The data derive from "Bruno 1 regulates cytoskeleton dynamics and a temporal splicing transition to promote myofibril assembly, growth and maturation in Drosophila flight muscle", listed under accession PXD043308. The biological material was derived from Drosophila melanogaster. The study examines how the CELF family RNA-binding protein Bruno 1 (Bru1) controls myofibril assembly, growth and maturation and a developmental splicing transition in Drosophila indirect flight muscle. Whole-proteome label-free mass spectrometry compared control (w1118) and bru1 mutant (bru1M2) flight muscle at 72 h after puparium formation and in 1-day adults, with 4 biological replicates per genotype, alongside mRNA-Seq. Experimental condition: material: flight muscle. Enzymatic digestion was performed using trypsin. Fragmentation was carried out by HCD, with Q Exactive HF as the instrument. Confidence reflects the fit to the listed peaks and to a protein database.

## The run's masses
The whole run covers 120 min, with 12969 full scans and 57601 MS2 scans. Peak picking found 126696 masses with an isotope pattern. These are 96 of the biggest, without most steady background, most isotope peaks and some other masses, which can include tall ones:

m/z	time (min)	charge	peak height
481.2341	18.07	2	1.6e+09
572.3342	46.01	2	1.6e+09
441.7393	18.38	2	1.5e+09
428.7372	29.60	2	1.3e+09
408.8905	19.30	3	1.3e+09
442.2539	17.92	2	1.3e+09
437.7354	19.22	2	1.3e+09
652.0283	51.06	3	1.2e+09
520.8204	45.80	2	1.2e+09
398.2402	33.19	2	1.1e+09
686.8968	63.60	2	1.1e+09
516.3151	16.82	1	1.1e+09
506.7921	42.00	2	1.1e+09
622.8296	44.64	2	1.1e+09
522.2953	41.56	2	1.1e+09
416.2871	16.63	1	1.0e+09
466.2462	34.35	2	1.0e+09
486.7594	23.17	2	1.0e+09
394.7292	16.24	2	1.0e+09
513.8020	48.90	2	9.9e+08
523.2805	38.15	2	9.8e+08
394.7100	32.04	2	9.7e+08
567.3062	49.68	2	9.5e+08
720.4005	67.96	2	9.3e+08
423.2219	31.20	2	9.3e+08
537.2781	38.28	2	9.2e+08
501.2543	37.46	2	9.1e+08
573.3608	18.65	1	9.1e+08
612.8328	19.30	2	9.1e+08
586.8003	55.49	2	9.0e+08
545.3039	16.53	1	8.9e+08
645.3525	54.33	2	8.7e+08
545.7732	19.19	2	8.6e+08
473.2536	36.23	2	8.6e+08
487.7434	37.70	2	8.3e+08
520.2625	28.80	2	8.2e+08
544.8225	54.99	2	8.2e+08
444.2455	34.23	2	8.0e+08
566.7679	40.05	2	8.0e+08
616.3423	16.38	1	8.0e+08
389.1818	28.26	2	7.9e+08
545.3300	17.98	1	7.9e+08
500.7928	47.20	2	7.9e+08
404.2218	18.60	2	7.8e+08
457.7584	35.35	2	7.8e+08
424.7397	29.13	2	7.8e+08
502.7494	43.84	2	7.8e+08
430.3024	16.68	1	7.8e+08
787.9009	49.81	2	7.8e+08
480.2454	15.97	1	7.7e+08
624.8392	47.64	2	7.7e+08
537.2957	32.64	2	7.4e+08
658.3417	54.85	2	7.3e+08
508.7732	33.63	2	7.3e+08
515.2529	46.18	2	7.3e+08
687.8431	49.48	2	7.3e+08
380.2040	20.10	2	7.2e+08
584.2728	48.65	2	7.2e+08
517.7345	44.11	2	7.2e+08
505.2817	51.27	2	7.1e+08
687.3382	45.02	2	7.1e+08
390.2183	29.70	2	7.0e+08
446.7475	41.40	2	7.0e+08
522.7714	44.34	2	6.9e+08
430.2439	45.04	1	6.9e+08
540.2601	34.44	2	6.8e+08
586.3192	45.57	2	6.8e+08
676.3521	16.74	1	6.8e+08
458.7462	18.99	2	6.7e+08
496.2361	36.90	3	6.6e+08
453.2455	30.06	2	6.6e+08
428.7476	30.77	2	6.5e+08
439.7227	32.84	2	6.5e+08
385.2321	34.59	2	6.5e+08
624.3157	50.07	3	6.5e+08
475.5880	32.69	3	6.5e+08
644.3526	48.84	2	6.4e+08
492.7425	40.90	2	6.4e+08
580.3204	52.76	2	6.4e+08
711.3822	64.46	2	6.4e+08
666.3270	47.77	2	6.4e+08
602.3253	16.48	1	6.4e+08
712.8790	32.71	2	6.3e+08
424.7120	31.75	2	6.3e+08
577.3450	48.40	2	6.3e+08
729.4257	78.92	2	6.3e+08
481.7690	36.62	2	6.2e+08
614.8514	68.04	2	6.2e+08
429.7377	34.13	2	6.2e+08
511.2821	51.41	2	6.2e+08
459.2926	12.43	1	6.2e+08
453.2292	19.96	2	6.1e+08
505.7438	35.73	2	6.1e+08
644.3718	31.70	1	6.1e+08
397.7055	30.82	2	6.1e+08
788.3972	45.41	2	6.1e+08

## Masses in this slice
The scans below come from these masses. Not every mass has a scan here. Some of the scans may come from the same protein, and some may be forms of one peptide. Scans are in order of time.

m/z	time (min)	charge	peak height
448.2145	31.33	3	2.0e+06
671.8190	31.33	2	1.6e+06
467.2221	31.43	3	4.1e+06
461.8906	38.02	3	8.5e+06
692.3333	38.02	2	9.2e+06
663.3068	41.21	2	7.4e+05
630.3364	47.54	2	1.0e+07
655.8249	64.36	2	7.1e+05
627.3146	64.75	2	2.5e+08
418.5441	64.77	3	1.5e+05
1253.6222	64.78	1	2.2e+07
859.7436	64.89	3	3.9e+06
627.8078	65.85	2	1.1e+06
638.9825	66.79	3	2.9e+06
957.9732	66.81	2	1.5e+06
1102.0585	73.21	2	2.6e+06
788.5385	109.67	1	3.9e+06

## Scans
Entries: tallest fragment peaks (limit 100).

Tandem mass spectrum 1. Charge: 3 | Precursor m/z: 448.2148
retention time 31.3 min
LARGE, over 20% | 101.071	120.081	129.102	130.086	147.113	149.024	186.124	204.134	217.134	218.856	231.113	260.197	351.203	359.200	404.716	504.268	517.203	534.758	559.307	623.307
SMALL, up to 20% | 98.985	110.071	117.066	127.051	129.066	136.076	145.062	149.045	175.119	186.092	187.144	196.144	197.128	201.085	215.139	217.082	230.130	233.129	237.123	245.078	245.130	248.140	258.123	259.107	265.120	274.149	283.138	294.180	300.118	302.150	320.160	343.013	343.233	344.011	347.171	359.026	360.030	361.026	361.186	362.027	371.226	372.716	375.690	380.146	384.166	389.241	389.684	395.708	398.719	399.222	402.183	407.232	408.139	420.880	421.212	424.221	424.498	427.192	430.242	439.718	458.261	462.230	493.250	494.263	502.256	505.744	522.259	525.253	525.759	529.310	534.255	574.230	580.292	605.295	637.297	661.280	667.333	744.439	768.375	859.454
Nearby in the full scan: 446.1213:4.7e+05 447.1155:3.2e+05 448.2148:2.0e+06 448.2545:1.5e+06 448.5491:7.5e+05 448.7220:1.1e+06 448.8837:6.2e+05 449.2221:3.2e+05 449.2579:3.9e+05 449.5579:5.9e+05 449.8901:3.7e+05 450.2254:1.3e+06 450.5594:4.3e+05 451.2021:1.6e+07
Candidate sequences:
- QFGSDGKTDM[Oxidation]LK, probability 99%
Source protein: ATP synthase-coupling factor 6, mitochondrial (ATPsynCF6, Q24407)
Explained peaks:
101.071 a1
120.081 immonium F
129.102 y1-H2O
130.086 y1-NH3
147.113 y1
248.140 a2
258.123 b2-H2O
259.107 b2-NH3
260.197 y2
343.233 y3-CH4SO
372.716 y7-CH4SO^2+
395.708 y7-H2O^2+
404.716 y7^2+
407.232 y3
458.261 y4-CH4SO
462.230 y8^2+
502.256 y10-CH4SO^2+
505.744 y9^2+
517.203 b5-H2O
522.259 y4
525.253 y10-H2O^2+
534.255 y10^2+
534.758 y10^2+ isotope
559.307 y5-CH4SO
574.230 b6-H2O
605.295 y5-H2O
623.307 y5
859.454 y8-CH4SO
Probably co-isolated: GATYDEIK [z=2] - b2 129.066, y3 389.241, y4 504.268, y5 667.333, y6 768.375

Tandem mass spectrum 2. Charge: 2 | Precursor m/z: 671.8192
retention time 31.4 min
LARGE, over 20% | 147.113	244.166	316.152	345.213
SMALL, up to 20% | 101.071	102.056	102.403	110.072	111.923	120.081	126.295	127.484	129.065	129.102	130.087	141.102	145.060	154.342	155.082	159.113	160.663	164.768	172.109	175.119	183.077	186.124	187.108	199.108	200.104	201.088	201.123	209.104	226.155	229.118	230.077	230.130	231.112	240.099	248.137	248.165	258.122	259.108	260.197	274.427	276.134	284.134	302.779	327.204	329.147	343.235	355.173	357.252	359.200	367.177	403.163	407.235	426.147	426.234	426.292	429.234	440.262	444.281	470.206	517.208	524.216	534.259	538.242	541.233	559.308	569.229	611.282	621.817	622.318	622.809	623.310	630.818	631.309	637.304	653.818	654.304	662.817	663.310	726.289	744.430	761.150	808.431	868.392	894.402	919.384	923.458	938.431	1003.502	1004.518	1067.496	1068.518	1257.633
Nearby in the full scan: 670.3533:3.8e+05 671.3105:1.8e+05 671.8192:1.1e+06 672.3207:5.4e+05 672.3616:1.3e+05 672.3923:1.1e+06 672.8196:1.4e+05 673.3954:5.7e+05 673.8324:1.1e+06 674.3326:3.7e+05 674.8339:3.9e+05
Same neutral mass as scan 1, in a different charge state and at about the same time. Recurring here: that scan's y1, y2, y3, y5 and y10^2+.
Candidate sequences:
- QFGSDGKTDM[Oxidation]LK, probability 99%
Source protein: ATP synthase-coupling factor 6, mitochondrial (ATPsynCF6, Q24407)
Explained peaks:
101.071 a1
120.081 immonium F
129.102 y1-H2O
130.087 y1-NH3
147.113 y1
248.137 a2
258.122 b2-H2O
259.108 b2-NH3
260.197 y2
276.134 b2
343.235 y3-CH4SO
403.163 b4-NH3
407.235 y3
517.208 b5-H2O
534.259 y10^2+
559.308 y5-CH4SO
623.310 y5
662.817 p-H2O^2+
663.310 p-NH3^2+
744.430 y7-CH4SO
808.431 y7
919.384 b9-NH3
923.458 y8
1067.496 y10

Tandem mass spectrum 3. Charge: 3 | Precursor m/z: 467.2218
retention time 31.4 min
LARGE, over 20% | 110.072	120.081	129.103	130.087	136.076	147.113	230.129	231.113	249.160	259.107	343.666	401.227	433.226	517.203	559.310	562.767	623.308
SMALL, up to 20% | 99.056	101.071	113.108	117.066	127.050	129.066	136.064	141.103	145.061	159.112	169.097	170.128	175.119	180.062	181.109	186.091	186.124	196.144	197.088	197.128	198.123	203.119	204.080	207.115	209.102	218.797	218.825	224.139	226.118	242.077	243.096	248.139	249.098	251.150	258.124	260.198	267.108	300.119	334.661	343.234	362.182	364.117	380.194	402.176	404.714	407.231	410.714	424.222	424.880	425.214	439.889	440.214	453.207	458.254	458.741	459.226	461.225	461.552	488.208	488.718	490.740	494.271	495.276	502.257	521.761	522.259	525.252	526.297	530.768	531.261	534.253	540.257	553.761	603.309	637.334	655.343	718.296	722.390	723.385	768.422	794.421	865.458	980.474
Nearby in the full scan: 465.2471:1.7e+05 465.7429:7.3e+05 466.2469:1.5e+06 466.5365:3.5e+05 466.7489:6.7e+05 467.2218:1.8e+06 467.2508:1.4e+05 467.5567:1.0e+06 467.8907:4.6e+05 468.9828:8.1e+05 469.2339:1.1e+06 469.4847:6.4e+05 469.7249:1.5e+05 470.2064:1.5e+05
Against scan 2, the neutral mass is about 57.02 Da heavier. Shared peaks include that scan's y1, y2, y3 and y5. Shifted by that mass, divided by the ion's charge: scan 2's y8 to 980.474, y10^2+ to 562.767.
Candidate sequences:
- QFGSDGK[Carbamidomethyl]TDM[Oxidation]LK, probability 90%
Source protein: ATP synthase-coupling factor 6, mitochondrial (ATPsynCF6, Q24407)
Explained peaks:
101.071 a1
120.081 immonium F
129.103 y1-H2O
130.087 y1-NH3
147.113 y1
248.139 a2
258.124 b2-H2O
259.107 b2-NH3
260.198 y2
343.234 y3-CH4SO
364.117 internal-TDM[Oxidation]
401.227 y7-CH4SO^2+
402.176 b4-H2O
404.714 y6^2+
407.231 y3
424.222 y7-H2O^2+
433.226 y7^2+
458.741 y8-CH4SO^2+
461.552 p-NH3^3+
488.208 b9-H2O^2+
490.740 y8^2+
502.257 y9-CH4SO^2+
517.203 b5-H2O
522.259 y4
525.252 y9-H2O^2+
530.768 y10-CH4SO^2+
534.253 y9^2+
553.761 y10-H2O^2+
559.310 y5-CH4SO
562.767 y10^2+
623.308 y5
980.474 y8

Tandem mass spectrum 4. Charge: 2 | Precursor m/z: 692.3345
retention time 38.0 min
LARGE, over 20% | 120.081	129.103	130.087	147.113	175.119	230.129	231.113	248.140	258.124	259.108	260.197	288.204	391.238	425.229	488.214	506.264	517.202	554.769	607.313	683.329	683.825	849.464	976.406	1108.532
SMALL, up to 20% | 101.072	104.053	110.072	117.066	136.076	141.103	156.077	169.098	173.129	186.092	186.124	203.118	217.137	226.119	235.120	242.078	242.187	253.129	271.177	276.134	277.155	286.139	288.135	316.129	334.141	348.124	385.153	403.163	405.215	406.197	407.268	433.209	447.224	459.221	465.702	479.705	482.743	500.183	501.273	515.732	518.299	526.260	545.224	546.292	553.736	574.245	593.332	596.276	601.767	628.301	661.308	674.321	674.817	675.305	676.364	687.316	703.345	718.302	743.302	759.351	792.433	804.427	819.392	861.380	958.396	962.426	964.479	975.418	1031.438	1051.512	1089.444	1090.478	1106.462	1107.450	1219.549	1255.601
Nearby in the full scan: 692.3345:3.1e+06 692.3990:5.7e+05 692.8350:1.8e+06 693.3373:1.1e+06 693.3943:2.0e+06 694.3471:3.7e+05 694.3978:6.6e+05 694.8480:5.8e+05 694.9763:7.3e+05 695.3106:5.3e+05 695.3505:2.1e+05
Against scan 3, this peptide measures about 15.99 Da lighter. Recurring here: that scan's y1 and y2. Moved by the same mass, divided by the ion's charge: scan 3's y3 to 391.238, y4 to 506.264, y5 to 607.313, y7^2+ to 425.229, y8 to 964.479.
Candidate sequences:
- QFGSDGK[Carbamidomethyl]TDMLK, probability 90%
Source protein: ATP synthase-coupling factor 6, mitochondrial (ATPsynCF6, Q24407)
Explained peaks:
101.072 a1
104.053 immonium M
120.081 immonium F
129.103 y1-H2O
130.087 y1-NH3
147.113 y1
242.187 y2-H2O
248.140 a2
258.124 b2-H2O
259.108 b2-NH3
260.197 y2
276.134 b2
316.129 b3-NH3
348.124 internal-TDM
391.238 y3
403.163 b4-NH3
425.229 y7^2+
459.221 internal-DGK[Carbamidomethyl]T
482.743 y8^2+
488.214 b9-H2O^2+
506.264 y4
517.202 b5-H2O
526.260 y9^2+
553.736 b10-H2O^2+
554.769 y10^2+
607.313 y5
628.301 y11^2+
683.329 p-H2O^2+
683.825 p-NH3^2+
759.351 b7-H2O
792.433 y6
861.380 b8-NH3
964.479 y8
975.418 b9-H2O
976.406 b9-NH3
1051.512 y9
1106.462 b10-H2O
1107.450 b10-NH3
1108.532 y10
1219.549 b11-H2O
1255.601 y11

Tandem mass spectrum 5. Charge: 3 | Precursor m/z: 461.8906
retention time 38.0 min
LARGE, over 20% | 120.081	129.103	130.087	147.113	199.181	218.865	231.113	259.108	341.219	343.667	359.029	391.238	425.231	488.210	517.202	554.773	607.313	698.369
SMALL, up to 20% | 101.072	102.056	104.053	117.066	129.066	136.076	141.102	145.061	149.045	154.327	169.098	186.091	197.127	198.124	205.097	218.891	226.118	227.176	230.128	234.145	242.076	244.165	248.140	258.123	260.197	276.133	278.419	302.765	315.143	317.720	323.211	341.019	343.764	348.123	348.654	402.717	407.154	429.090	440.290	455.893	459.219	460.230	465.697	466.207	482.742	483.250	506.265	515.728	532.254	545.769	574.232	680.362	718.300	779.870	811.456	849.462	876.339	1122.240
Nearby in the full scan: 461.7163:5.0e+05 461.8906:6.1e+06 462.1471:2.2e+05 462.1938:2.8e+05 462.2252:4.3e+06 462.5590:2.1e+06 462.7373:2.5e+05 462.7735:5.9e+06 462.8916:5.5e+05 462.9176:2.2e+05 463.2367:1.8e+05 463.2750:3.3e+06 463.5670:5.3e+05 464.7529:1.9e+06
The same neutral mass as scan 4, at another charge and at about the same time. Recurring here: scan 4's y1, y2, y3, y4, y5, y7^2+, y8^2+ and y10^2+.
Candidate sequences:
- QFGSDGK[Carbamidomethyl]TDMLK, probability 75%
Source protein: ATP synthase-coupling factor 6, mitochondrial (ATPsynCF6, Q24407), if the peptide is right
Explained peaks:
101.072 a1
104.053 immonium M
117.066 internal-GS-CO
120.081 immonium F
129.103 y1-H2O
130.087 y1-NH3
145.061 internal-GS
147.113 y1
205.097 internal-FG
248.140 a2
258.123 b2-H2O
259.108 b2-NH3
260.197 y2
276.133 b2
315.143 b3-H2O
348.123 internal-TDM
391.238 y3
407.154 internal-FGSD
425.231 y7^2+
455.893 p-H2O^3+
459.219 internal-DGK[Carbamidomethyl]T
482.742 y8^2+
488.210 b9-H2O^2+
506.265 y4
517.202 b5-H2O
545.769 y10-H2O^2+
554.773 y10^2+
574.232 b6-H2O
607.313 y5
849.462 y7

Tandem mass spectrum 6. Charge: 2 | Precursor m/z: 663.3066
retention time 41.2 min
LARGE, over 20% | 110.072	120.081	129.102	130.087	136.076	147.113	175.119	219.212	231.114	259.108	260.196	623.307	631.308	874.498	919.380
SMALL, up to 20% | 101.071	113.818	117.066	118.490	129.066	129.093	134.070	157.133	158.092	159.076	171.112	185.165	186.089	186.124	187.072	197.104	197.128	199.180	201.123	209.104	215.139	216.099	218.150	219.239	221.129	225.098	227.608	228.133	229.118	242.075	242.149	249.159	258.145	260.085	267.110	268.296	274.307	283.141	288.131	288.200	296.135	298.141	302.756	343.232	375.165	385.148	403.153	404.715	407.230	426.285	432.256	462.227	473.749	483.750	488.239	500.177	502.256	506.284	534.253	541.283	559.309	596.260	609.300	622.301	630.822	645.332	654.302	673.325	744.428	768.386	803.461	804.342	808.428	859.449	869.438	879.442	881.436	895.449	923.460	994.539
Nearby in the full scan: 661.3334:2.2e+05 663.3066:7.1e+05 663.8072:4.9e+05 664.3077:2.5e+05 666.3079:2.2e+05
Against scan 1, this peptide measures about 17.02 Da lighter. The peaks in common include that scan's y1, y2, y3, y5, y7^2+, y8^2+ and y10^2+.
Candidate sequences:
- [Gln->pyro-Glu]-QFGSDGKTDM[Oxidation]LK, probability 99%
Source protein: ATP synthase-coupling factor 6, mitochondrial (ATPsynCF6, Q24407)
Explained peaks:
101.071 immonium Q
120.081 immonium F
129.102 y1-H2O
130.087 y1-NH3
147.113 y1
231.114 a2
242.075 internal-GSD-H2O
259.108 b2
260.085 internal-GSD
260.196 y2
288.131 a3
343.232 y3-CH4SO
375.165 a4
385.148 b4-H2O
403.153 b4
404.715 y7^2+
407.230 y3
462.227 y8^2+
500.177 b5-H2O
502.256 y10-CH4SO^2+
534.253 y10^2+
559.309 y5-CH4SO
623.307 y5
631.308 p-CH4SO^2+
654.302 p-H2O^2+
744.428 y7-CH4SO
804.342 b8
808.428 y7
859.449 y8-CH4SO
919.380 b9
923.460 y8

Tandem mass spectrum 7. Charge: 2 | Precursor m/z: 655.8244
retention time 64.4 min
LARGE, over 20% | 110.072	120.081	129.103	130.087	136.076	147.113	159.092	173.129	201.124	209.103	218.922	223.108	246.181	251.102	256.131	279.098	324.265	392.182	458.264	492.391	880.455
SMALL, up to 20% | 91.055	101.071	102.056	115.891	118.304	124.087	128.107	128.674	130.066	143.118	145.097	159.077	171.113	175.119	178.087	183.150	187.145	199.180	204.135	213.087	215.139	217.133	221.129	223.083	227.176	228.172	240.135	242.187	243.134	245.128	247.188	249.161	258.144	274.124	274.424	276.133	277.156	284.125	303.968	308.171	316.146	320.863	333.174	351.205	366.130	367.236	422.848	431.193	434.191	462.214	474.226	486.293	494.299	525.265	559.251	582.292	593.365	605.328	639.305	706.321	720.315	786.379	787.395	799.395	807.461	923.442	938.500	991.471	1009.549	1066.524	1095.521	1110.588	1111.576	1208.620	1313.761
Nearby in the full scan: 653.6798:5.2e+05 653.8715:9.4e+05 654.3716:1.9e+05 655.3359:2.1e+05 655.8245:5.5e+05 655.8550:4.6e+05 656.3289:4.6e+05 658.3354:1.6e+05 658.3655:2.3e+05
Candidate sequences:
- FPE[Carbamidomethyl]FQFPDVK, probability 90%
Source protein: ATP synthase-coupling factor 6, mitochondrial (ATPsynCF6, Q24407)
Explained peaks:
101.071 immonium Q
120.081 immonium F
129.103 y1-H2O
130.087 y1-NH3
147.113 y1
217.133 a2
228.172 y2-H2O
245.128 b2
246.181 y2
431.193 b3
458.264 y4
559.251 internal-PE[Carbamidomethyl]FQ
582.292 y9^2+
605.328 y5
706.321 b5
880.455 y7
1066.524 y8

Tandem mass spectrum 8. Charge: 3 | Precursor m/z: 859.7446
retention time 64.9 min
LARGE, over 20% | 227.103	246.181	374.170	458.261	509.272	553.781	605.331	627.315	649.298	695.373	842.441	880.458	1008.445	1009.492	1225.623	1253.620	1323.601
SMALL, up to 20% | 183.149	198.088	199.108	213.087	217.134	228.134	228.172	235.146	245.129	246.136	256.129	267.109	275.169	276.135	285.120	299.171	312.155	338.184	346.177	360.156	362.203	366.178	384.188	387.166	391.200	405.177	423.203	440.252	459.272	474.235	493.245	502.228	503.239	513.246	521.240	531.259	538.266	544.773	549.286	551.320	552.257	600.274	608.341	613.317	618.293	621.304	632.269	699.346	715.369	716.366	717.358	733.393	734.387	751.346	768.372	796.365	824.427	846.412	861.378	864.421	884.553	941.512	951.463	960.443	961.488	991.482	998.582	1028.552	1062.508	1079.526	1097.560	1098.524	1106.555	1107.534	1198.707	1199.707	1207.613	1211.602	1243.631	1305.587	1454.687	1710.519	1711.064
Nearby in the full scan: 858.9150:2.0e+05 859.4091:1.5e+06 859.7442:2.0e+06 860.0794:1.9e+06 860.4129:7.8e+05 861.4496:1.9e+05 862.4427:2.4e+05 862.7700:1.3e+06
Compared with scan 7, the neutral mass is about 1266.58 Da heavier. Shared peaks include that scan's y2, y4, y5 and y7.
Candidate sequences:
- QFGSDGKTDM[Oxidation]LKFPEFQFPDVK, probability 90%
Source protein: ATP synthase-coupling factor 6, mitochondrial (ATPsynCF6, Q24407)
Explained peaks:
228.172 y2-H2O
246.181 y2
276.135 b2
312.155 internal-PDV
360.156 internal-FPD
374.170 internal-FPE
387.166 internal-EFQ-H2O
405.177 internal-EFQ
423.203 internal-FQF
440.252 y4-H2O
458.261 y4
502.228 internal-PEFQ
521.240 internal-FPEF
544.773 y9-H2O^2+
553.781 y9^2+
605.331 y5
627.315 y10^2+
649.298 internal-PEFQF
716.366 y6-NH3
733.393 y6
880.458 y7
991.482 y8-H2O
1009.492 y8
1079.526 y18^2+
1106.555 y9
1253.620 y10

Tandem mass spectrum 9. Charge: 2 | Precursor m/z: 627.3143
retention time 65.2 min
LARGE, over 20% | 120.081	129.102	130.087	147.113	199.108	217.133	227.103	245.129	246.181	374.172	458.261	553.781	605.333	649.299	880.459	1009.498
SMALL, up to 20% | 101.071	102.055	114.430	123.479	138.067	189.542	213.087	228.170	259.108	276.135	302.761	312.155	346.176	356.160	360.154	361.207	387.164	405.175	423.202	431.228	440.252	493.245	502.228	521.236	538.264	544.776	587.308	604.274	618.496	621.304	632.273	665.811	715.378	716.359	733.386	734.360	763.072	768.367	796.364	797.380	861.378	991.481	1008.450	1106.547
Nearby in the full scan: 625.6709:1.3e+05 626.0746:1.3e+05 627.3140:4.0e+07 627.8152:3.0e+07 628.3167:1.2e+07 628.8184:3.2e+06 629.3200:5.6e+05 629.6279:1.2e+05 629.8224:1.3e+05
Against scan 7, this peptide measures about 57.02 Da lighter. Shared peaks include scan 7's b2, y1, y2, y4, y5 and y7. Shifted by that mass, divided by the ion's charge: scan 7's b3 to 374.172, b5 to 649.299, y8 to 1009.498, y9^2+ to 553.781.
Candidate sequences:
- FPEFQFPDVK, probability 99%
Source protein: ATP synthase-coupling factor 6, mitochondrial (ATPsynCF6, Q24407)
Explained peaks:
101.071 immonium Q
102.055 immonium E
120.081 immonium F
129.102 y1-H2O
130.087 y1-NH3
147.113 y1
199.108 internal-PE-CO
213.087 internal-PD
217.133 a2
227.103 internal-PE
228.170 y2-H2O
245.129 b2
246.181 y2
276.135 internal-FQ
312.155 internal-PDV
346.176 a3
356.160 b3-H2O
360.154 internal-FPD
361.207 y3
374.172 b3
387.164 internal-EFQ-H2O
405.175 internal-EFQ
423.202 internal-FQF
440.252 y4-H2O
458.261 y4
493.245 a4
502.228 internal-PEFQ
521.236 b4
544.776 y9-H2O^2+
553.781 y9^2+
605.333 y5
621.304 a5
632.273 b5-NH3
649.299 b5
715.378 y6-H2O
716.359 y6-NH3
733.386 y6
768.367 a6
796.364 b6
880.459 y7
991.481 y8-H2O
1008.450 b8
1009.498 y8
1106.547 y9

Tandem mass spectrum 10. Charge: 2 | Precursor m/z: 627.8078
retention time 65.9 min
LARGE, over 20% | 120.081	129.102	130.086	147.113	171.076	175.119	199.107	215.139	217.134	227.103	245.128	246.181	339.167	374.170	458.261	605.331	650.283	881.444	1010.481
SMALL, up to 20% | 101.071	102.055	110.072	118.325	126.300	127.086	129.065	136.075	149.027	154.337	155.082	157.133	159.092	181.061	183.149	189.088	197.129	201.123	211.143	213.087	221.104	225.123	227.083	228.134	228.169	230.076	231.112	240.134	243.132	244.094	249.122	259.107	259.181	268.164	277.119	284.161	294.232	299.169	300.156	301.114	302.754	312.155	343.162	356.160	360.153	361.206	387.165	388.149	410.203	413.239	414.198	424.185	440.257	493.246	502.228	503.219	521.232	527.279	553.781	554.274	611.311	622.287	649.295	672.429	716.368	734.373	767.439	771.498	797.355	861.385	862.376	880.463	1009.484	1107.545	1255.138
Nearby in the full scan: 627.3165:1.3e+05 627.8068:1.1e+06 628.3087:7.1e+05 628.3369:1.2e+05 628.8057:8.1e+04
Against scan 9, this peptide measures about 0.99 Da heavier. The peaks in common include that scan's b2, b3, b4, y1, y2, y3, y4 and y5. Shifted by that mass: scan 9's b5 to 650.283, b6 to 797.355, y6 to 734.373, y7 to 881.444, y8 to 1010.481.
Candidate sequences:
- FPEFQ[Deamidated]FPDVK, probability 99%
Source protein: ATP synthase-coupling factor 6, mitochondrial (ATPsynCF6, Q24407)
Explained peaks:
102.055 immonium E
120.081 immonium F
129.102 y1-H2O
130.086 y1-NH3
147.113 y1
199.107 internal-PE-CO
213.087 internal-PD
217.134 a2
227.103 internal-PE
228.169 y2-H2O
245.128 b2
246.181 y2
249.122 internal-EF-CO
259.107 internal-EF-H2O
277.119 internal-EF
312.155 internal-PDV
356.160 b3-H2O
360.153 internal-FPD
361.206 y3
374.170 b3
424.185 internal-FQ[Deamidated]F
440.257 y4-H2O
458.261 y4
493.246 a4
521.232 b4
554.274 y9^2+
605.331 y5
622.287 a5
650.283 b5
716.368 y6-H2O
734.373 y6
797.355 b6
881.444 y7
1010.481 y8
1107.545 y9

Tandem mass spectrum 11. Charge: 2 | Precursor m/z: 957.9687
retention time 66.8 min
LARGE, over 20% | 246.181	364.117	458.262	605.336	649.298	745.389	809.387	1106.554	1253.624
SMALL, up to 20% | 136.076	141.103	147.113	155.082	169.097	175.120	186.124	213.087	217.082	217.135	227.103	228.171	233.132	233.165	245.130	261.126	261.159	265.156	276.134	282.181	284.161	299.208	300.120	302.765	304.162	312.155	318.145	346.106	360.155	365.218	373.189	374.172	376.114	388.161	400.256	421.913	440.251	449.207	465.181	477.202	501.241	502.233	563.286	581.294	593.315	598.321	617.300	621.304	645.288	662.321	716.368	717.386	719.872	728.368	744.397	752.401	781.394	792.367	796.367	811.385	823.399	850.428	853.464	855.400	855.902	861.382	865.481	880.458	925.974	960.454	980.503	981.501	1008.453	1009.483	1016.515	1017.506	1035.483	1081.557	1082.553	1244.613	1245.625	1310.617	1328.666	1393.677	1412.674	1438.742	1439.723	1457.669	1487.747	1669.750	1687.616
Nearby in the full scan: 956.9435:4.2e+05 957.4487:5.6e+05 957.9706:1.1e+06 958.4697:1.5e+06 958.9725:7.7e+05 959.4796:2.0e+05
Compared with scan 8, this peptide measures about 662.29 Da lighter. The peaks in common include scan 8's y2, y4, y5, y7, y9 and y10.
Candidate sequences:
- TDM[Oxidation]LK[Carbamidomethyl]FPEFQFPDVK, probability 90%
Source protein: ATP synthase-coupling factor 6, mitochondrial (ATPsynCF6, Q24407)
Explained peaks:
147.113 y1
213.087 internal-PD
217.082 b2
217.135 internal-FP-CO
227.103 internal-PE
228.171 y2-H2O
233.132 internal-M[Oxidation]L-CO
245.130 internal-FP
246.181 y2
261.126 internal-M[Oxidation]L
276.134 internal-FQ
299.208 internal-LK[Carbamidomethyl]
300.120 b3-CH4SO
312.155 internal-PDV
346.106 b3-H2O
360.155 internal-FPD
364.117 b3
373.189 internal-QFP
374.172 internal-FPE
440.251 y4-H2O
449.207 a4
458.262 y4
477.202 b4
502.233 internal-PEFQ
593.315 internal-M[Oxidation]LK[Carbamidomethyl]F
598.321 b5-CH4SO
605.336 y5
645.288 b5-NH3
649.298 internal-PEFQF
662.321 b5
716.368 y6-NH3
719.872 y11^2+
745.389 b6-CH4SO
781.394 a6
792.367 b6-NH3
809.387 b6
880.458 y7
925.974 p-CH4SO^2+
1035.483 b8
1106.554 y9
1253.624 y10
1310.617 b10
1393.677 b11-CH4SO
1438.742 y11
1457.669 b11
1669.750 b13

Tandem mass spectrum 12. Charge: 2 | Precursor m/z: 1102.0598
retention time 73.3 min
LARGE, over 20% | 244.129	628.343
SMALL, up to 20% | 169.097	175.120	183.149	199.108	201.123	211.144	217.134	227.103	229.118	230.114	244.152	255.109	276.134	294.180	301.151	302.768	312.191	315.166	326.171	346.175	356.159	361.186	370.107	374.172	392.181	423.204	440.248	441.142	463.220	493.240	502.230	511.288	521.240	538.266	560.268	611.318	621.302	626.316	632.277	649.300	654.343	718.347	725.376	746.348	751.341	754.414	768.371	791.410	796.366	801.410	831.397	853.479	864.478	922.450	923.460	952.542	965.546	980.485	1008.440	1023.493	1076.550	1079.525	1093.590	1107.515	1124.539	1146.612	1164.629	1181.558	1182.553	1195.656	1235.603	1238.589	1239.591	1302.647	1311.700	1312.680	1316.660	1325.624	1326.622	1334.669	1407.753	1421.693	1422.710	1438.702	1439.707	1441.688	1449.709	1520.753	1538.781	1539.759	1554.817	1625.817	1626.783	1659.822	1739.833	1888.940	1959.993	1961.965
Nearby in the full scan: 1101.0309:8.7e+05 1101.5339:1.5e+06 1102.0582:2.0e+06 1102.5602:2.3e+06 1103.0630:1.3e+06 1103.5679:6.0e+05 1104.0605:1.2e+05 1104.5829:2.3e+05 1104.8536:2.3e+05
Compared with scan 9, the neutral mass is about 949.49 Da heavier. Shared peaks include scan 9's b3, b4, b5, b6 and b8. Moved by the same mass: scan 9's y2 to 1195.656 (y11 here), y4 to 1407.753 (y13 here), y5 to 1554.817 (y14 here).
Candidate sequences:
- FPEFQFPDVKVDPITQAPQ, probability 99%
Source protein: ATP synthase-coupling factor 6, mitochondrial (ATPsynCF6, Q24407)
Explained peaks:
169.097 internal-AP
183.149 internal-PI-CO
211.144 internal-PI
217.134 a2
227.103 y2-NH3
230.114 internal-TQ
244.129 y2
276.134 internal-FQ
294.180 internal-PIT-H2O
301.151 internal-TQA
312.191 internal-PIT
315.166 y3
326.171 internal-DPI
346.175 a3
356.159 b3-H2O
374.172 b3
423.204 internal-FQF
440.248 internal-PDVK
502.230 internal-PEFQ
511.288 internal-PITQA
521.240 b4
621.302 a5
632.277 b5-NH3
649.300 b5
654.343 internal-PDVKVD
746.348 internal-PEFQFP
754.414 y7
768.371 a6
796.366 b6
980.485 b17^2+
1008.440 b8
1079.525 a9
1107.515 b9
1195.656 y11
1235.603 b10
1316.660 b11-H2O
1334.669 b11
1407.753 y13
1449.709 b12
1554.817 y14
1659.822 b14
1888.940 b16
1959.993 b17
Probably co-isolated: DLYANSVLSGGTTMYPGIADR [z=2] - y1 175.120, b2 229.118, y3 361.186, b3 392.181, b4 463.220, y6 628.343, y7 791.410, y8 922.450, y9 1023.493, y10 1124.539, y11 1181.558, y12 1238.589, y13 1325.624, y14 1438.702

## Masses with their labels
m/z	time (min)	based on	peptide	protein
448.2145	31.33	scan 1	QFGSDGKTDM[Oxidation]LK	ATPsynCF6
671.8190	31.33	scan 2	QFGSDGKTDM[Oxidation]LK	ATPsynCF6
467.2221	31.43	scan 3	QFGSDGK[Carbamidomethyl]TDM[Oxidation]LK	ATPsynCF6
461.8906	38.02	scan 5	QFGSDGK[Carbamidomethyl]TDMLK (uncertain)	ATPsynCF6, if the peptide is right
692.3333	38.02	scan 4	QFGSDGK[Carbamidomethyl]TDMLK	ATPsynCF6
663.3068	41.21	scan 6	[Gln->pyro-Glu]-QFGSDGKTDM[Oxidation]LK	ATPsynCF6
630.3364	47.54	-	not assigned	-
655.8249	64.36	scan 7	FPE[Carbamidomethyl]FQFPDVK	ATPsynCF6
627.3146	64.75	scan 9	FPEFQFPDVK	ATPsynCF6
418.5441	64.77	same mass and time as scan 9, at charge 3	FPEFQFPDVK	ATPsynCF6
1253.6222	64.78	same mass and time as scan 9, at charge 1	FPEFQFPDVK	ATPsynCF6
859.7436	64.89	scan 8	QFGSDGKTDM[Oxidation]LKFPEFQFPDVK	ATPsynCF6
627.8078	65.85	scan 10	FPEFQ[Deamidated]FPDVK	ATPsynCF6
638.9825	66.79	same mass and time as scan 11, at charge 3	TDM[Oxidation]LK[Carbamidomethyl]FPEFQFPDVK	ATPsynCF6
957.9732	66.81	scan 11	TDM[Oxidation]LK[Carbamidomethyl]FPEFQFPDVK	ATPsynCF6
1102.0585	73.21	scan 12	FPEFQFPDVKVDPITQAPQ	ATPsynCF6
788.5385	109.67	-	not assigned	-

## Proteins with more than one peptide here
- Scans 1, 2, 3, 4, 6, 7, 8, 9, 10, 11 and 12: 5 peptides of ATP synthase-coupling factor 6, mitochondrial (ATPsynCF6, Q24407). These scans cover residues 76-106 of its 106 residues. Scan 5 may belong here too.